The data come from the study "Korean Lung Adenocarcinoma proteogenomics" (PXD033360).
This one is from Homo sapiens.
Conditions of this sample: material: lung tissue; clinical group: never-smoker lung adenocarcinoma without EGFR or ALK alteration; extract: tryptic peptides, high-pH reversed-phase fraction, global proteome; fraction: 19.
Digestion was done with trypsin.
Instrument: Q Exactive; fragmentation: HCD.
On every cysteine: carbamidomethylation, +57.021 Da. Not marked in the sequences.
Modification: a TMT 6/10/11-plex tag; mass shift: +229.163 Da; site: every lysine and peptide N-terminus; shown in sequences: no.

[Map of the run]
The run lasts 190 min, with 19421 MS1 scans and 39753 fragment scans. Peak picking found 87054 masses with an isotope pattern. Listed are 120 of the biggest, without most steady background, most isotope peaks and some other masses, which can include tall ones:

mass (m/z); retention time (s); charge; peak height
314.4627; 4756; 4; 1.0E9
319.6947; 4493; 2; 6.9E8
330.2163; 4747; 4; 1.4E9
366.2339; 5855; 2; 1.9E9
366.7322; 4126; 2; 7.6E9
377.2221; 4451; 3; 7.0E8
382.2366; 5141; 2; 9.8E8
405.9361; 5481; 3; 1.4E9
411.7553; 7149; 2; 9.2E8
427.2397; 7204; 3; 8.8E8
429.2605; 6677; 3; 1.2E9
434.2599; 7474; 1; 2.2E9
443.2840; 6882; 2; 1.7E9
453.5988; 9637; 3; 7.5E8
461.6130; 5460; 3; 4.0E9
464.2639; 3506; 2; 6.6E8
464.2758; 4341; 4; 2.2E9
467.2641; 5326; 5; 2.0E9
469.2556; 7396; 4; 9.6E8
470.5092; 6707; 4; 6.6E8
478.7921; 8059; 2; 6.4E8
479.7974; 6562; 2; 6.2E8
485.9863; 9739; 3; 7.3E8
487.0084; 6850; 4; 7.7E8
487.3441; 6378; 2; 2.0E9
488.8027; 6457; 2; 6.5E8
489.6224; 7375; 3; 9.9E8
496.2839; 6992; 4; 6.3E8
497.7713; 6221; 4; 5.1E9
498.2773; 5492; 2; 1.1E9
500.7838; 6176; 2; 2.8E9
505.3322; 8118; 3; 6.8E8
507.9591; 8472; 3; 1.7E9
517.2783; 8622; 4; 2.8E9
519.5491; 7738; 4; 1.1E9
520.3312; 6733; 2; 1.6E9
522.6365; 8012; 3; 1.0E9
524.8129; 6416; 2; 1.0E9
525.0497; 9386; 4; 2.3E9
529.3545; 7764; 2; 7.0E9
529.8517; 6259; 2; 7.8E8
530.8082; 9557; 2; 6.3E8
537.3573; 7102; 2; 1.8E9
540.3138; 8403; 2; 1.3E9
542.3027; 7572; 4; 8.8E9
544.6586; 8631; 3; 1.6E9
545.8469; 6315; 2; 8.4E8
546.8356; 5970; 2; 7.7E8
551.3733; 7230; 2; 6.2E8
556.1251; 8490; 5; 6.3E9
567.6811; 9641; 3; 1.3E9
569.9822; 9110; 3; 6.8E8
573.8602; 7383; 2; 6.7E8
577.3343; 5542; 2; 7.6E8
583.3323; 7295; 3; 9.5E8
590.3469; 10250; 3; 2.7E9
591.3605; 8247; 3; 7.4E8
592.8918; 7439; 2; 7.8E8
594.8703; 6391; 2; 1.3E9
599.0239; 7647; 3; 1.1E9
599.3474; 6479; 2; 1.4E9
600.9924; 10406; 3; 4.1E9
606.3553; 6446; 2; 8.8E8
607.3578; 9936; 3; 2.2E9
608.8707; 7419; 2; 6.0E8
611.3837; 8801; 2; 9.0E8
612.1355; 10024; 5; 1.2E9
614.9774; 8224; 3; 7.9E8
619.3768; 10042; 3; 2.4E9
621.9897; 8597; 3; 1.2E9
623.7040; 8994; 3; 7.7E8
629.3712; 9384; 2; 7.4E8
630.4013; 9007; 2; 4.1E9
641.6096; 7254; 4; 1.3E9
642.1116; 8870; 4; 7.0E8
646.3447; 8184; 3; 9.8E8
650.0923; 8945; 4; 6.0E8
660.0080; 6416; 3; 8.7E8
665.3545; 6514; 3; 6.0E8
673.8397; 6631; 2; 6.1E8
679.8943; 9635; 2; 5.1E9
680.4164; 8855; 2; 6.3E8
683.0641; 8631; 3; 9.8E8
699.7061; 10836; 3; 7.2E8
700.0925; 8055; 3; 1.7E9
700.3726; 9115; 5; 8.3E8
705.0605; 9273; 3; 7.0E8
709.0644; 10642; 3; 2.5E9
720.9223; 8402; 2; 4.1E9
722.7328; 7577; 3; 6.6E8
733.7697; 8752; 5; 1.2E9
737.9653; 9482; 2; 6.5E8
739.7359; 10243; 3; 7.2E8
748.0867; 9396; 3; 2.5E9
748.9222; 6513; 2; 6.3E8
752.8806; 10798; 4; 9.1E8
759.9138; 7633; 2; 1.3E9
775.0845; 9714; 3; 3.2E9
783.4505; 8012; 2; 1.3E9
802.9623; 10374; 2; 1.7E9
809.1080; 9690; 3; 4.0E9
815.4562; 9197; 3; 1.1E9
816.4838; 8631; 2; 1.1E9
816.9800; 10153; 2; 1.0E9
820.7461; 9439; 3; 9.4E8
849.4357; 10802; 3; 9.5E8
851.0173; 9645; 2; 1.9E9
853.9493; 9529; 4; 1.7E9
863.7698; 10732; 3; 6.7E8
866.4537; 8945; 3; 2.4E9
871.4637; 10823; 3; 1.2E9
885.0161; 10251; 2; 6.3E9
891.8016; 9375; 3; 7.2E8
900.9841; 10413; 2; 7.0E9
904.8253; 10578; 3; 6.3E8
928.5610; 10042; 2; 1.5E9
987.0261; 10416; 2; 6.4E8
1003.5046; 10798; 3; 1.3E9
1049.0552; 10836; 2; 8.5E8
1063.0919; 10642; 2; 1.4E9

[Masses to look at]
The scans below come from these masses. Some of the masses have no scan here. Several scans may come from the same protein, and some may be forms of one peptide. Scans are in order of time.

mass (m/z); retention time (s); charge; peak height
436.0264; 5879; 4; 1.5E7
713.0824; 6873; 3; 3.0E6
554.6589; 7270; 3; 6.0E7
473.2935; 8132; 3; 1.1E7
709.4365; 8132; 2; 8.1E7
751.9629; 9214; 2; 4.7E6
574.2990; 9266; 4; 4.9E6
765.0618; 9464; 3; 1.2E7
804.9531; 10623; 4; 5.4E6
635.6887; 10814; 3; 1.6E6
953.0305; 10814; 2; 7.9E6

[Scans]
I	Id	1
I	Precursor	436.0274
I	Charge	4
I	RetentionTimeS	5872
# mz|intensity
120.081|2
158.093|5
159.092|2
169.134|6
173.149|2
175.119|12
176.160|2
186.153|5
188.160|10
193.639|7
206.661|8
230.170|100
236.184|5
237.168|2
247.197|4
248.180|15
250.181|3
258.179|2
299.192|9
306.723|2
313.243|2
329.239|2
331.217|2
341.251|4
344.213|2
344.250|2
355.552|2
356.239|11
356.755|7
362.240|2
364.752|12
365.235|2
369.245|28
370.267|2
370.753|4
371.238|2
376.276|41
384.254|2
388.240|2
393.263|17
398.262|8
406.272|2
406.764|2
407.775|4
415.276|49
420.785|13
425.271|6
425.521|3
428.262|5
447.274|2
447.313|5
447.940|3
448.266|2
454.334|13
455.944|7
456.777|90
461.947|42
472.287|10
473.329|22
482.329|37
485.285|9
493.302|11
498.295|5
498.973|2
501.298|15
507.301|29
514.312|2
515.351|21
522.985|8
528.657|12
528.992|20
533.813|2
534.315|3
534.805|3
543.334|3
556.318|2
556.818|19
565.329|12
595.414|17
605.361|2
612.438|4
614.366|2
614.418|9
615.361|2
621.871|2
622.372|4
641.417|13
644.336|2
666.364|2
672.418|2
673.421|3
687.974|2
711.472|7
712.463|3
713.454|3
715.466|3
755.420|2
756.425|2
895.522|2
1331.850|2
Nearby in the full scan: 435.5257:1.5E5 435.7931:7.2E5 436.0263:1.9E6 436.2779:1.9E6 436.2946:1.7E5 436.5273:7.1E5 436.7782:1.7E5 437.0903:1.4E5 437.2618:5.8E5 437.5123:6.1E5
Best candidate: RLLQGDTPVRK
Conf.: confident, 99%
What each peak is:
m/z 230.17: cleaved tag
m/z 456.78: b6++
m/z 415.28: y5++
m/z 376.28: y1
m/z 482.33: b2-NH3
m/z 507.30: b7++
m/z 515.35: y2-NH3
m/z 556.82: y8-NH3++
m/z 595.41: b3-NH3
m/z 501.30: y7++
m/z 364.75: y4++
m/z 565.33: y8++
m/z 356.24: y4-NH3++
m/z 614.42: y3-NH3
m/z 193.64: b1++
m/z 455.94: b10+++
m/z 711.47: y4-NH3
m/z 498.30: b7-H2O++
m/z 612.44: b3
m/z 370.75: b4++
m/z 250.18: b2++
m/z 605.36: b9++
m/z 362.24: b4-NH3++
m/z 406.76: y5-NH3++
m/z 895.52: b6-NH3
m/z 258.18: y2-NH3++
m/z 621.87: y9++
m/z 406.27: y5-H2O++
m/z 448.27: b6-NH3++
m/z 306.72: b3++

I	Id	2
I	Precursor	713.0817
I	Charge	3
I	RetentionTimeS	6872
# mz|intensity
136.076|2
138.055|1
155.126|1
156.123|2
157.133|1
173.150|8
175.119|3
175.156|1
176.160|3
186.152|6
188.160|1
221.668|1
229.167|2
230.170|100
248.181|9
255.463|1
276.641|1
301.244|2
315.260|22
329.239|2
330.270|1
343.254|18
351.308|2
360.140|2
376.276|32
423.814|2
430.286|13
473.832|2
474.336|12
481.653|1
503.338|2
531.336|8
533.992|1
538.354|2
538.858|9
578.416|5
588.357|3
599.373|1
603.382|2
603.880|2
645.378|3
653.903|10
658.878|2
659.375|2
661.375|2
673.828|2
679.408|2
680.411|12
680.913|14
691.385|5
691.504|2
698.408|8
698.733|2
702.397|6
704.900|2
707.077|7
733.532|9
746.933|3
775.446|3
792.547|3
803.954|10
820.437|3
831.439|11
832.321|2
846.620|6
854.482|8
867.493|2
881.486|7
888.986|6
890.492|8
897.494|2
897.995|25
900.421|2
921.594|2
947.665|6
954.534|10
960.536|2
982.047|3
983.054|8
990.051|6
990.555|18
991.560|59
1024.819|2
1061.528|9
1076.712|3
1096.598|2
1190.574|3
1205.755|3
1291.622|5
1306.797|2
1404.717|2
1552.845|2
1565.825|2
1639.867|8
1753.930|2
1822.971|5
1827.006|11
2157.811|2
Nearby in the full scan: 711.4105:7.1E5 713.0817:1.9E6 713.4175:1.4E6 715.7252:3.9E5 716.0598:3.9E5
Best candidate: ISTGGGETEETLKK
Conf.: confident, 99%
What each peak is:
m/z 230.17: cleaved tag
m/z 376.28: y1
m/z 898.00: y13++
m/z 315.26: a1
m/z 343.25: b1
m/z 430.29: b2
m/z 474.34: y4++
m/z 831.44: b7
m/z 803.95: y11++
m/z 653.90: y7++
m/z 733.53: y2
m/z 1061.53: b9
m/z 538.86: y5++
m/z 854.48: y12++
m/z 531.34: b3
m/z 707.08: precursor-H2O+++
m/z 881.49: b13++
m/z 702.40: b6
m/z 846.62: y3
m/z 888.99: y13-H2O++
m/z 947.67: y4
m/z 1291.62: b11
m/z 645.38: b5
m/z 746.93: y9++
m/z 775.45: y10++
m/z 588.36: b4
m/z 1190.57: b10
m/z 1076.71: y5
m/z 1205.76: y6
m/z 423.81: y3++
m/z 603.88: y6++ 13C
m/z 603.38: y6++
m/z 1404.72: b12
m/z 1306.80: y7
m/z 360.14: internal ETE
m/z 503.34: a3

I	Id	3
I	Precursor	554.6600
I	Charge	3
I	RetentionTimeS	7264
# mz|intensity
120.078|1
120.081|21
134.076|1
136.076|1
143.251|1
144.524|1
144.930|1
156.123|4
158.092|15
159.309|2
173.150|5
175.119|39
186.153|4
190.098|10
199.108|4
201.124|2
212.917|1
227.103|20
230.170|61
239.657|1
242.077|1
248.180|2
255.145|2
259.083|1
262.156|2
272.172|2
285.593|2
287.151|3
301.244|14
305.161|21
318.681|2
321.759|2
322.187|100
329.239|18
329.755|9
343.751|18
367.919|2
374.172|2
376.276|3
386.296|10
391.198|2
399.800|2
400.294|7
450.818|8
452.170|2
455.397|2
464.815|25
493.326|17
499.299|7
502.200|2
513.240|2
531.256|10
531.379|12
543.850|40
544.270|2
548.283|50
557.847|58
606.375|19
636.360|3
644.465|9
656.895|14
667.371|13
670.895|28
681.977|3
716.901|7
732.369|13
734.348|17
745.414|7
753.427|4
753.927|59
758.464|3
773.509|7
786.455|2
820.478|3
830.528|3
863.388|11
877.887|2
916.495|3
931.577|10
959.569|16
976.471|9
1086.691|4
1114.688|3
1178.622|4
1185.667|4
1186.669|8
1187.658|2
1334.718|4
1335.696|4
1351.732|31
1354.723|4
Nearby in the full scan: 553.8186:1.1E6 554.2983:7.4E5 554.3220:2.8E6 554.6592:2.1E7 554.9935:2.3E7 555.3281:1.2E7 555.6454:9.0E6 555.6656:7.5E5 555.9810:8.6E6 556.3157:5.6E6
Best candidate: VKIEGEPEFR
Conf.: confident, 99%
What each peak is:
m/z 322.19: y2
m/z 230.17: cleaved tag
m/z 557.85: b6++
m/z 548.28: y4
m/z 175.12: y1
m/z 670.90: b8++
m/z 464.82: b4++
m/z 120.08: F immonium
m/z 305.16: y2-NH3
m/z 227.10: internal EP
m/z 606.38: b7++
m/z 343.75: b2++
m/z 329.24: b1
m/z 734.35: y6
m/z 493.33: b5++
m/z 158.09: y1-NH3
m/z 301.24: a1
m/z 667.37: y9++
m/z 863.39: y7
m/z 531.26: y4-NH3
m/z 976.47: y8
m/z 400.29: b3++
m/z 199.11: internal EP-CO
m/z 1086.69: a6
m/z 1114.69: b6
m/z 374.17: internal PEF
Likely interfering peptide: VGSSGDIALHINPR [z=3] - y2 272.17, y4 499.30, y5 636.36, b6 732.37, y7 820.48, b8 916.50

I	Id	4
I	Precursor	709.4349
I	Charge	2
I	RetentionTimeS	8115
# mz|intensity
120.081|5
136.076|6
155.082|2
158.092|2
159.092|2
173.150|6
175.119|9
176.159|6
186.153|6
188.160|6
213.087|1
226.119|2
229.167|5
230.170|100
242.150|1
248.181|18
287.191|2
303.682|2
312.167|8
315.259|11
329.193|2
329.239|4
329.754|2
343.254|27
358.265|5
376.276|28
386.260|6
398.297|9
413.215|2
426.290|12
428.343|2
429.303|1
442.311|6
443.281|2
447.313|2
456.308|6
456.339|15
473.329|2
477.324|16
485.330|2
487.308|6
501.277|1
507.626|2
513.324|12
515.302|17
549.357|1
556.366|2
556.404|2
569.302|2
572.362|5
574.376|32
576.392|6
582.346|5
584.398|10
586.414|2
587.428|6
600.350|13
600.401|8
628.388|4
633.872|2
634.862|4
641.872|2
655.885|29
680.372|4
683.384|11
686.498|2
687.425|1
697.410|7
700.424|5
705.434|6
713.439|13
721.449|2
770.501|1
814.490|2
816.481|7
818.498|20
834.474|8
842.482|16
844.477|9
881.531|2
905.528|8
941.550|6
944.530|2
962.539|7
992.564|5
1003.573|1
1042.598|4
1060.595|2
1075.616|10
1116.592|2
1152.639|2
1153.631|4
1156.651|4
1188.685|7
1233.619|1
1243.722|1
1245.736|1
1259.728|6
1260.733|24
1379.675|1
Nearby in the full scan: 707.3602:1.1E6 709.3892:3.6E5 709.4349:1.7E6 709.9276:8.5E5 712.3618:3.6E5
Best candidate: LLQEEVTK
Conf.: confident, 99%
What each peak is:
m/z 230.17: cleaved tag
m/z 376.28: y1
m/z 343.25: b1
m/z 842.48: b5
m/z 477.32: y2
m/z 456.34: b2
m/z 713.44: b4
m/z 315.26: a1
m/z 1075.62: y7
m/z 584.40: b3
m/z 834.47: y5
m/z 962.54: y6
m/z 576.39: y3
m/z 705.43: y4
m/z 941.55: b6
m/z 358.27: y1-H2O
m/z 1042.60: b7
m/z 556.40: a3
m/z 944.53: y6-H2O
m/z 428.34: a2
m/z 814.49: a5
m/z 687.43: y4-H2O

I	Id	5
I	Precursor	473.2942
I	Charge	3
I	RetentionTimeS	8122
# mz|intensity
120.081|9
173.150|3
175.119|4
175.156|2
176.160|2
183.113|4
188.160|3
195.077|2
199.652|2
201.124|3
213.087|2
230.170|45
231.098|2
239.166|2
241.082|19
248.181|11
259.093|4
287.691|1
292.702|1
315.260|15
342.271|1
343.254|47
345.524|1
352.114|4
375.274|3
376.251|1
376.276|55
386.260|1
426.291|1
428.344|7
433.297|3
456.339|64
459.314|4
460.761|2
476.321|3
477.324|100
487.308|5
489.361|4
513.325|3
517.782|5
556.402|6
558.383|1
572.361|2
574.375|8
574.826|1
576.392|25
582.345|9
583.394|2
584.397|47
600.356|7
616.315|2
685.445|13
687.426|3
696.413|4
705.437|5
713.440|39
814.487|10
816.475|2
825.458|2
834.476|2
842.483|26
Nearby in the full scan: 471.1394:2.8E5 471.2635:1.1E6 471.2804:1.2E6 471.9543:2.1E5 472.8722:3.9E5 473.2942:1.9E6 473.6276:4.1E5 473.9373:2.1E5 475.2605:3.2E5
The same neutral mass as scan 4, at another charge and at about the same time. The peaks in common include scan 4's b3, b4, b5, y1, y2, y3, y4 and y5.
Best candidate: LLQEEVTK
Conf.: confident, 99%
What each peak is:
m/z 477.32: y2
m/z 456.34: b2
m/z 376.28: y1
m/z 343.25: b1
m/z 584.40: b3
m/z 230.17: cleaved tag
m/z 713.44: b4
m/z 842.48: b5
m/z 576.39: y3
m/z 241.08: internal EE-H2O
m/z 315.26: a1
m/z 685.45: a4
m/z 814.49: a5
m/z 428.34: a2
m/z 556.40: a3
m/z 705.44: y4
m/z 183.11: internal VT-H2O
m/z 259.09: internal EE
m/z 459.31: y2-H2O
m/z 696.41: b4-NH3
m/z 201.12: internal VT
m/z 687.43: y4-H2O
m/z 231.10: internal EE-CO
m/z 825.46: b5-NH3
m/z 239.17: y2++
m/z 816.48: y5-H2O
m/z 834.48: y5
m/z 558.38: y3-H2O

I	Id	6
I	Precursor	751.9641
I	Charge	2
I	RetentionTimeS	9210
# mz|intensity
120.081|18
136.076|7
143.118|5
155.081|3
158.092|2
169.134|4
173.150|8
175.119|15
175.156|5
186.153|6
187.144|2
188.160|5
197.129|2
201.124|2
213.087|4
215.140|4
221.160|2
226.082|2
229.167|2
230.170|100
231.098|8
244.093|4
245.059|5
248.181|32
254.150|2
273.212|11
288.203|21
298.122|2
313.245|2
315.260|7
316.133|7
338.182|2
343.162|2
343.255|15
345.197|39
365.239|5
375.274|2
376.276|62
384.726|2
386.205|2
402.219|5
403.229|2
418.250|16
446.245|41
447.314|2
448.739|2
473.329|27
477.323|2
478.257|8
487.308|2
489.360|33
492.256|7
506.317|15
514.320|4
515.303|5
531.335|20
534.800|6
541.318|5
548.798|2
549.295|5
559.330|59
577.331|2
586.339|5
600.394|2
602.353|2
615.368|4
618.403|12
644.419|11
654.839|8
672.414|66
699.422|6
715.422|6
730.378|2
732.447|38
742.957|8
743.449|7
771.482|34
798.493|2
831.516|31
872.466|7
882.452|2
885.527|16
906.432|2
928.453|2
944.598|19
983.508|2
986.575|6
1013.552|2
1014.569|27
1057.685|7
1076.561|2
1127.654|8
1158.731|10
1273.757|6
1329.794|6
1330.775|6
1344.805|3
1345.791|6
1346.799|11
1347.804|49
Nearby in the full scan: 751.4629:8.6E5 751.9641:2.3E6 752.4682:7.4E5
Best candidate: DTLLVNELK
Conf.: confident, 99%
What each peak is:
m/z 230.17: cleaved tag
m/z 672.41: b4
m/z 376.28: y1
m/z 559.33: b3
m/z 446.25: b2
m/z 345.20: b1
m/z 732.45: y4
m/z 771.48: b5
m/z 489.36: y2
m/z 831.52: y5
m/z 1014.57: b7
m/z 531.34: a3
m/z 944.60: y6
m/z 418.25: a2
m/z 885.53: b6
m/z 618.40: y3
m/z 644.42: a4
m/z 1158.73: y8
m/z 742.96: precursor-H2O++
m/z 1127.65: b8
m/z 743.45: precursor-NH3++
m/z 1057.69: y7
m/z 715.42: y4-NH3
m/z 986.58: a7
m/z 541.32: b3-H2O
m/z 244.09: internal NE
m/z 215.14: internal TL
m/z 600.39: y3-H2O
m/z 197.13: internal TL-H2O
m/z 226.08: internal NE-H2O
m/z 343.16: internal VNE
m/z 187.14: internal TL-CO

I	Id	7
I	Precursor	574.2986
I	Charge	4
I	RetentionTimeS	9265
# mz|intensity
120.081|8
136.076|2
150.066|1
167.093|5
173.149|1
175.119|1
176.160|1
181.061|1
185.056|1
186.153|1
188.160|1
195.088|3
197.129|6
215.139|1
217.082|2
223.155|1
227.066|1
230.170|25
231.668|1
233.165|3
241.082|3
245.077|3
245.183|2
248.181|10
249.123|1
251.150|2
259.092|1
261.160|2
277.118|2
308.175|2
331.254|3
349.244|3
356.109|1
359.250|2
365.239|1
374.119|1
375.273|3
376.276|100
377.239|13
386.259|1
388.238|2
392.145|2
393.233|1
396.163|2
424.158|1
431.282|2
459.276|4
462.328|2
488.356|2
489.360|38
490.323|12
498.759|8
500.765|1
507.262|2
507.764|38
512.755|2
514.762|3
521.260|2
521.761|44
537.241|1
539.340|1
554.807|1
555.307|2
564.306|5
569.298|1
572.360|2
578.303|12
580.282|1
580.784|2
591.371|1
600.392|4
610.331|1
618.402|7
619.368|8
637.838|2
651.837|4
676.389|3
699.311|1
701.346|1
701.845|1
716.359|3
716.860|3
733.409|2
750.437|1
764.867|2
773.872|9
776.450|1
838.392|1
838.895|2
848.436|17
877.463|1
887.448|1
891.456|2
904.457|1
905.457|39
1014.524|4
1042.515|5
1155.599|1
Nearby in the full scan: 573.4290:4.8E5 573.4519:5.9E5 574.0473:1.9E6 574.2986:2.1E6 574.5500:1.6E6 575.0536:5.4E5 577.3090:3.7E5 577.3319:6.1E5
Best candidate: FIEGGDGHLFEDEEIK picked at isotope +1
Conf.: confident, 99%
What each peak is:
m/z 376.28: y1
m/z 521.76: b8++
m/z 905.46: b7
m/z 489.36: y2
m/z 230.17: cleaved tag
m/z 848.44: b6
m/z 377.24: b1
m/z 578.30: b9++
m/z 490.32: b2
m/z 773.87: b12++
m/z 619.37: b3
m/z 120.08: F immonium
m/z 618.40: y3
m/z 1042.52: b8
m/z 167.09: internal GH-CO
m/z 651.84: b10++
m/z 600.39: y3-H2O
m/z 1014.52: a8
m/z 245.08: internal ED
m/z 349.24: a1
m/z 716.86: b11++ 13C
m/z 716.36: b11++
m/z 241.08: internal EE-H2O
m/z 233.17: internal LF-CO
m/z 195.09: internal GH
m/z 676.39: b4
m/z 733.41: b5
m/z 462.33: a2
m/z 359.25: y1-NH3
m/z 512.76: b8-H2O++
m/z 392.15: internal FED
m/z 261.16: internal LF
m/z 245.18: y2++
m/z 838.90: b13++ 13C
m/z 764.87: b12-H2O++
m/z 277.12: internal FE
m/z 217.08: internal ED-CO
m/z 251.15: internal HL
m/z 227.07: internal ED-H2O
m/z 838.39: b13++
m/z 569.30: b9-H2O++
m/z 223.16: internal HL-CO
m/z 259.09: internal EE
m/z 356.11: internal EDE-H2O
m/z 591.37: a3
m/z 249.12: internal FE-CO
m/z 887.45: b7-H2O
m/z 1155.60: b9
m/z 877.46: a7
m/z 374.12: internal EDE

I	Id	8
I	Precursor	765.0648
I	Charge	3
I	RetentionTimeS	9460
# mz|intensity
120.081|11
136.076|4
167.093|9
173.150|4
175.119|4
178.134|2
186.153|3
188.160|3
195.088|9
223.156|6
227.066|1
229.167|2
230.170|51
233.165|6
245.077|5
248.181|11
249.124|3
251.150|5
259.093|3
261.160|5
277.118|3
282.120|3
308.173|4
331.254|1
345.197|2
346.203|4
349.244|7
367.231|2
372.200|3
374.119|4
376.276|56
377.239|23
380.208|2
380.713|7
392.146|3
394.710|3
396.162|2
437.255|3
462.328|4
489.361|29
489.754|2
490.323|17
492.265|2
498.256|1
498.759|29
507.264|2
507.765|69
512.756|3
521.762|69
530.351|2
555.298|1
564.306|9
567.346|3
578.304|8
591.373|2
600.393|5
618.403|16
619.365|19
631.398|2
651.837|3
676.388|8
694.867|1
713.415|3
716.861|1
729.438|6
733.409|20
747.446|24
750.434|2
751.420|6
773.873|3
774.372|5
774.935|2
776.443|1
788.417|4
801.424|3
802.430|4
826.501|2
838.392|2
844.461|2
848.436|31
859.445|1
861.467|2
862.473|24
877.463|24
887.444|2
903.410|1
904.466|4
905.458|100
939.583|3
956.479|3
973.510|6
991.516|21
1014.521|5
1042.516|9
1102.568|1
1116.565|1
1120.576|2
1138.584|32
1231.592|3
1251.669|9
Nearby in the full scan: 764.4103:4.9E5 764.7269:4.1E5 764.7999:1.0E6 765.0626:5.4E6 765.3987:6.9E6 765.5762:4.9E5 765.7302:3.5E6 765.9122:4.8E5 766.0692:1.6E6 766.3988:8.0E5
Best candidate: FIEGGDGHLFEDEEIK
Conf.: confident, 99%
What each peak is:
m/z 905.46: b7
m/z 521.76: b8++
m/z 376.28: y1
m/z 230.17: cleaved tag
m/z 1138.58: y7
m/z 848.44: b6
m/z 489.36: y2
m/z 877.46: a7
m/z 747.45: y4
m/z 862.47: y5
m/z 377.24: b1
m/z 991.52: y6
m/z 733.41: b5
m/z 619.37: b3
m/z 490.32: b2
m/z 618.40: y3
m/z 120.08: F immonium
m/z 1251.67: y8
m/z 1042.52: b8
m/z 167.09: internal GH-CO
m/z 195.09: internal GH
m/z 676.39: b4
m/z 578.30: b9++
m/z 349.24: a1
m/z 973.51: y6-H2O
m/z 223.16: internal HL-CO
m/z 729.44: y4-H2O
m/z 233.17: internal LF-CO
m/z 600.39: y3-H2O
m/z 251.15: internal HL
m/z 1014.52: a8
m/z 261.16: internal LF
m/z 245.08: internal ED
m/z 774.37: b12++ 13C
m/z 462.33: a2
m/z 374.12: internal EDE
m/z 308.17: internal GHL
m/z 773.87: b12++
m/z 259.09: internal EE
m/z 651.84: b10++
m/z 392.15: internal FED
m/z 512.76: b8-H2O++
m/z 249.12: internal FE-CO
m/z 277.12: internal FE
m/z 887.44: b7-H2O
m/z 591.37: a3
m/z 1120.58: y7-H2O
m/z 844.46: y5-H2O
m/z 838.39: b13++
m/z 227.07: internal ED-H2O
m/z 694.87: y9++

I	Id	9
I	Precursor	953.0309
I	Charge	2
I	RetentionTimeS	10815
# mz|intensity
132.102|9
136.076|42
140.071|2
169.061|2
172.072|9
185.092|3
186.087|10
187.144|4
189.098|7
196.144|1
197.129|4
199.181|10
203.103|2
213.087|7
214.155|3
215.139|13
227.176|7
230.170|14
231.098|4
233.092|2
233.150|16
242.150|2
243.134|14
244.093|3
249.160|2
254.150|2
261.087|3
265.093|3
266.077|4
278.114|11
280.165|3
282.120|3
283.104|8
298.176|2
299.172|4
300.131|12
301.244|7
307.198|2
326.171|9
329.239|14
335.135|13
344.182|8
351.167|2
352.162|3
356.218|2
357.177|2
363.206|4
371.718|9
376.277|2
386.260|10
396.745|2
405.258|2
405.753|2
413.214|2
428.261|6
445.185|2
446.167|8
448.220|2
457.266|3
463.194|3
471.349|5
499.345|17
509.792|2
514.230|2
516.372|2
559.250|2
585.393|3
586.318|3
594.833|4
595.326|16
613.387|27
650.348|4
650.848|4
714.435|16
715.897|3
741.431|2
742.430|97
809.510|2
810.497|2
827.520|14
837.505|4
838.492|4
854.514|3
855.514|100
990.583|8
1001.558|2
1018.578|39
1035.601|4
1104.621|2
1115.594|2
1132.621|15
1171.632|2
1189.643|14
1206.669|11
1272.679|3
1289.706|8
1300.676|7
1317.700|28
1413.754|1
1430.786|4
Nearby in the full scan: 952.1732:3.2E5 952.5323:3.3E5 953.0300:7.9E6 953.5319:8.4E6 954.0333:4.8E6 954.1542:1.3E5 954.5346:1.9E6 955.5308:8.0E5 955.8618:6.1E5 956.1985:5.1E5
Best candidate: VGLNELYNGQILETI
Conf.: confident, 99%
What each peak is:
m/z 855.51: b6
m/z 742.43: b5
m/z 136.08: Y immonium
m/z 1018.58: b7
m/z 1317.70: b10
m/z 613.39: b4
m/z 499.35: b3
m/z 233.15: y2
m/z 714.44: a5
m/z 1132.62: b8
m/z 1189.64: b9
m/z 827.52: a6
m/z 230.17: cleaved tag
m/z 329.24: b1
m/z 243.13: internal EL
m/z 335.14: internal YNG
m/z 215.14: y2-H2O
m/z 300.13: internal NGQ
m/z 278.11: internal YN
m/z 186.09: internal GQ
m/z 386.26: b2
m/z 199.18: internal IL-CO
m/z 172.07: internal NG
m/z 132.10: y1
m/z 990.58: a7
m/z 344.18: y3-H2O
m/z 1289.71: a10
m/z 227.18: internal IL
m/z 1300.68: b10-NH3
m/z 301.24: a1
m/z 213.09: internal ET-H2O
m/z 471.35: a3
m/z 838.49: b6-NH3
m/z 231.10: internal ET
m/z 299.17: internal GQI
m/z 837.51: b6-H2O
m/z 1430.79: b11
m/z 463.19: internal YNGQ
m/z 457.27: y4-H2O
m/z 244.09: internal NE
m/z 585.39: a4
m/z 214.16: internal QI-CO
m/z 356.22: internal ILE
m/z 1171.63: b9-H2O
m/z 242.15: internal QI
m/z 1104.62: a8
m/z 1001.56: b7-NH3
m/z 413.21: internal NGQI
m/z 203.10: internal ET-CO
m/z 1115.59: b8-NH3
m/z 357.18: internal LNE
m/z 448.22: internal LYNG
m/z 1413.75: b11-NH3

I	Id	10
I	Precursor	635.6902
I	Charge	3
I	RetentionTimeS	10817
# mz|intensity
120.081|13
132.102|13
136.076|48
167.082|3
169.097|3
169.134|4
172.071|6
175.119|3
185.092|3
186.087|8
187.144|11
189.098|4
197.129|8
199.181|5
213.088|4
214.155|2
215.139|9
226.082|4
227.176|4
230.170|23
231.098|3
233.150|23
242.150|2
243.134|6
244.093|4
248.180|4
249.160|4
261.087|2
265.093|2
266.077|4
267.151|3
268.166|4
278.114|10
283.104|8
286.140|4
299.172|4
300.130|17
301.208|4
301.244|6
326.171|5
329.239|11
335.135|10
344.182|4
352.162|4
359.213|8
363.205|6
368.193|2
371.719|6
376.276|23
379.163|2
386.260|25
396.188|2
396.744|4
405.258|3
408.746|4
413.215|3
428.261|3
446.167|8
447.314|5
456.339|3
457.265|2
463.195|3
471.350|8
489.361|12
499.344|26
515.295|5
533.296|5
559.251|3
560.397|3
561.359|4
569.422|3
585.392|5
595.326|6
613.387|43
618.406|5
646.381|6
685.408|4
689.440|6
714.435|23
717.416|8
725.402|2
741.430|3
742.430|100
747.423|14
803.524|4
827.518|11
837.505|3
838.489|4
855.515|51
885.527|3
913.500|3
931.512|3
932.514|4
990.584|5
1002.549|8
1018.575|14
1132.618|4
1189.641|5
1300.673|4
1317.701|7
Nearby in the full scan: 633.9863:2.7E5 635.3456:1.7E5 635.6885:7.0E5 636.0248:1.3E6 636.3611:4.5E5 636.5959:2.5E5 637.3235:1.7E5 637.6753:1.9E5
Same neutral mass as scan 9, at another charge and at about the same time. The peaks in common include scan 9's b5, b6, b7, b8, b9, b10, y1 and y2.
Best candidate: VGLNELYNGQILETI
Conf.: confident, 99%
What each peak is:
m/z 742.43: b5
m/z 855.52: b6
m/z 136.08: Y immonium
m/z 613.39: b4
m/z 499.34: b3
m/z 386.26: b2
m/z 230.17: cleaved tag
m/z 233.15: y2
m/z 714.44: a5
m/z 300.13: internal NGQ
m/z 1018.58: b7
m/z 132.10: y1
m/z 827.52: a6
m/z 329.24: b1
m/z 335.14: internal YNG
m/z 278.11: internal YN
m/z 215.14: y2-H2O
m/z 471.35: a3
m/z 186.09: internal GQ
m/z 1317.70: b10
m/z 172.07: internal NG
m/z 301.24: a1
m/z 243.13: internal EL
m/z 199.18: internal IL-CO
m/z 585.39: a4
m/z 990.58: a7
m/z 1189.64: b9
m/z 213.09: internal ET-H2O
m/z 227.18: internal IL
m/z 1132.62: b8
m/z 244.09: internal NE
m/z 299.17: internal GQI
m/z 838.49: b6-NH3
m/z 344.18: y3-H2O
m/z 226.08: internal NE-H2O
m/z 1300.67: b10-NH3
m/z 413.22: internal NGQI
m/z 231.10: internal ET
m/z 463.20: internal YNGQ
m/z 837.51: b6-H2O
m/z 214.16: internal QI-CO
m/z 242.15: internal QI
m/z 725.40: b5-NH3
m/z 457.27: y4-H2O

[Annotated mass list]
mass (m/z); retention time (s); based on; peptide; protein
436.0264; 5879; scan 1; RLLQGDTPVRK; POSTN
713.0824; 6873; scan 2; ISTGGGETEETLKK; POSTN
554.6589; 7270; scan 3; VKIEGEPEFR; POSTN
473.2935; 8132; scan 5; LLQEEVTK; POSTN
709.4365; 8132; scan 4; LLQEEVTK; POSTN
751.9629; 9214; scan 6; DTLLVNELK; POSTN
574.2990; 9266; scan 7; FIEGGDGHLFEDEEIK picked at isotope +1; POSTN
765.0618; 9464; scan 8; FIEGGDGHLFEDEEIK; POSTN
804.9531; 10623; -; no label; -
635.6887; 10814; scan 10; VGLNELYNGQILETI; POSTN
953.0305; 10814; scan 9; VGLNELYNGQILETI; POSTN

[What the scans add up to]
- Scans 1, 2, 3, 4, 5, 6, 7, 8, 9 and 10: 7 peptides of Periostin (POSTN, Q15063). These scans cover residues 438-452, 600-608, 703-712, 765-786 and 790-816 of its 836 residues.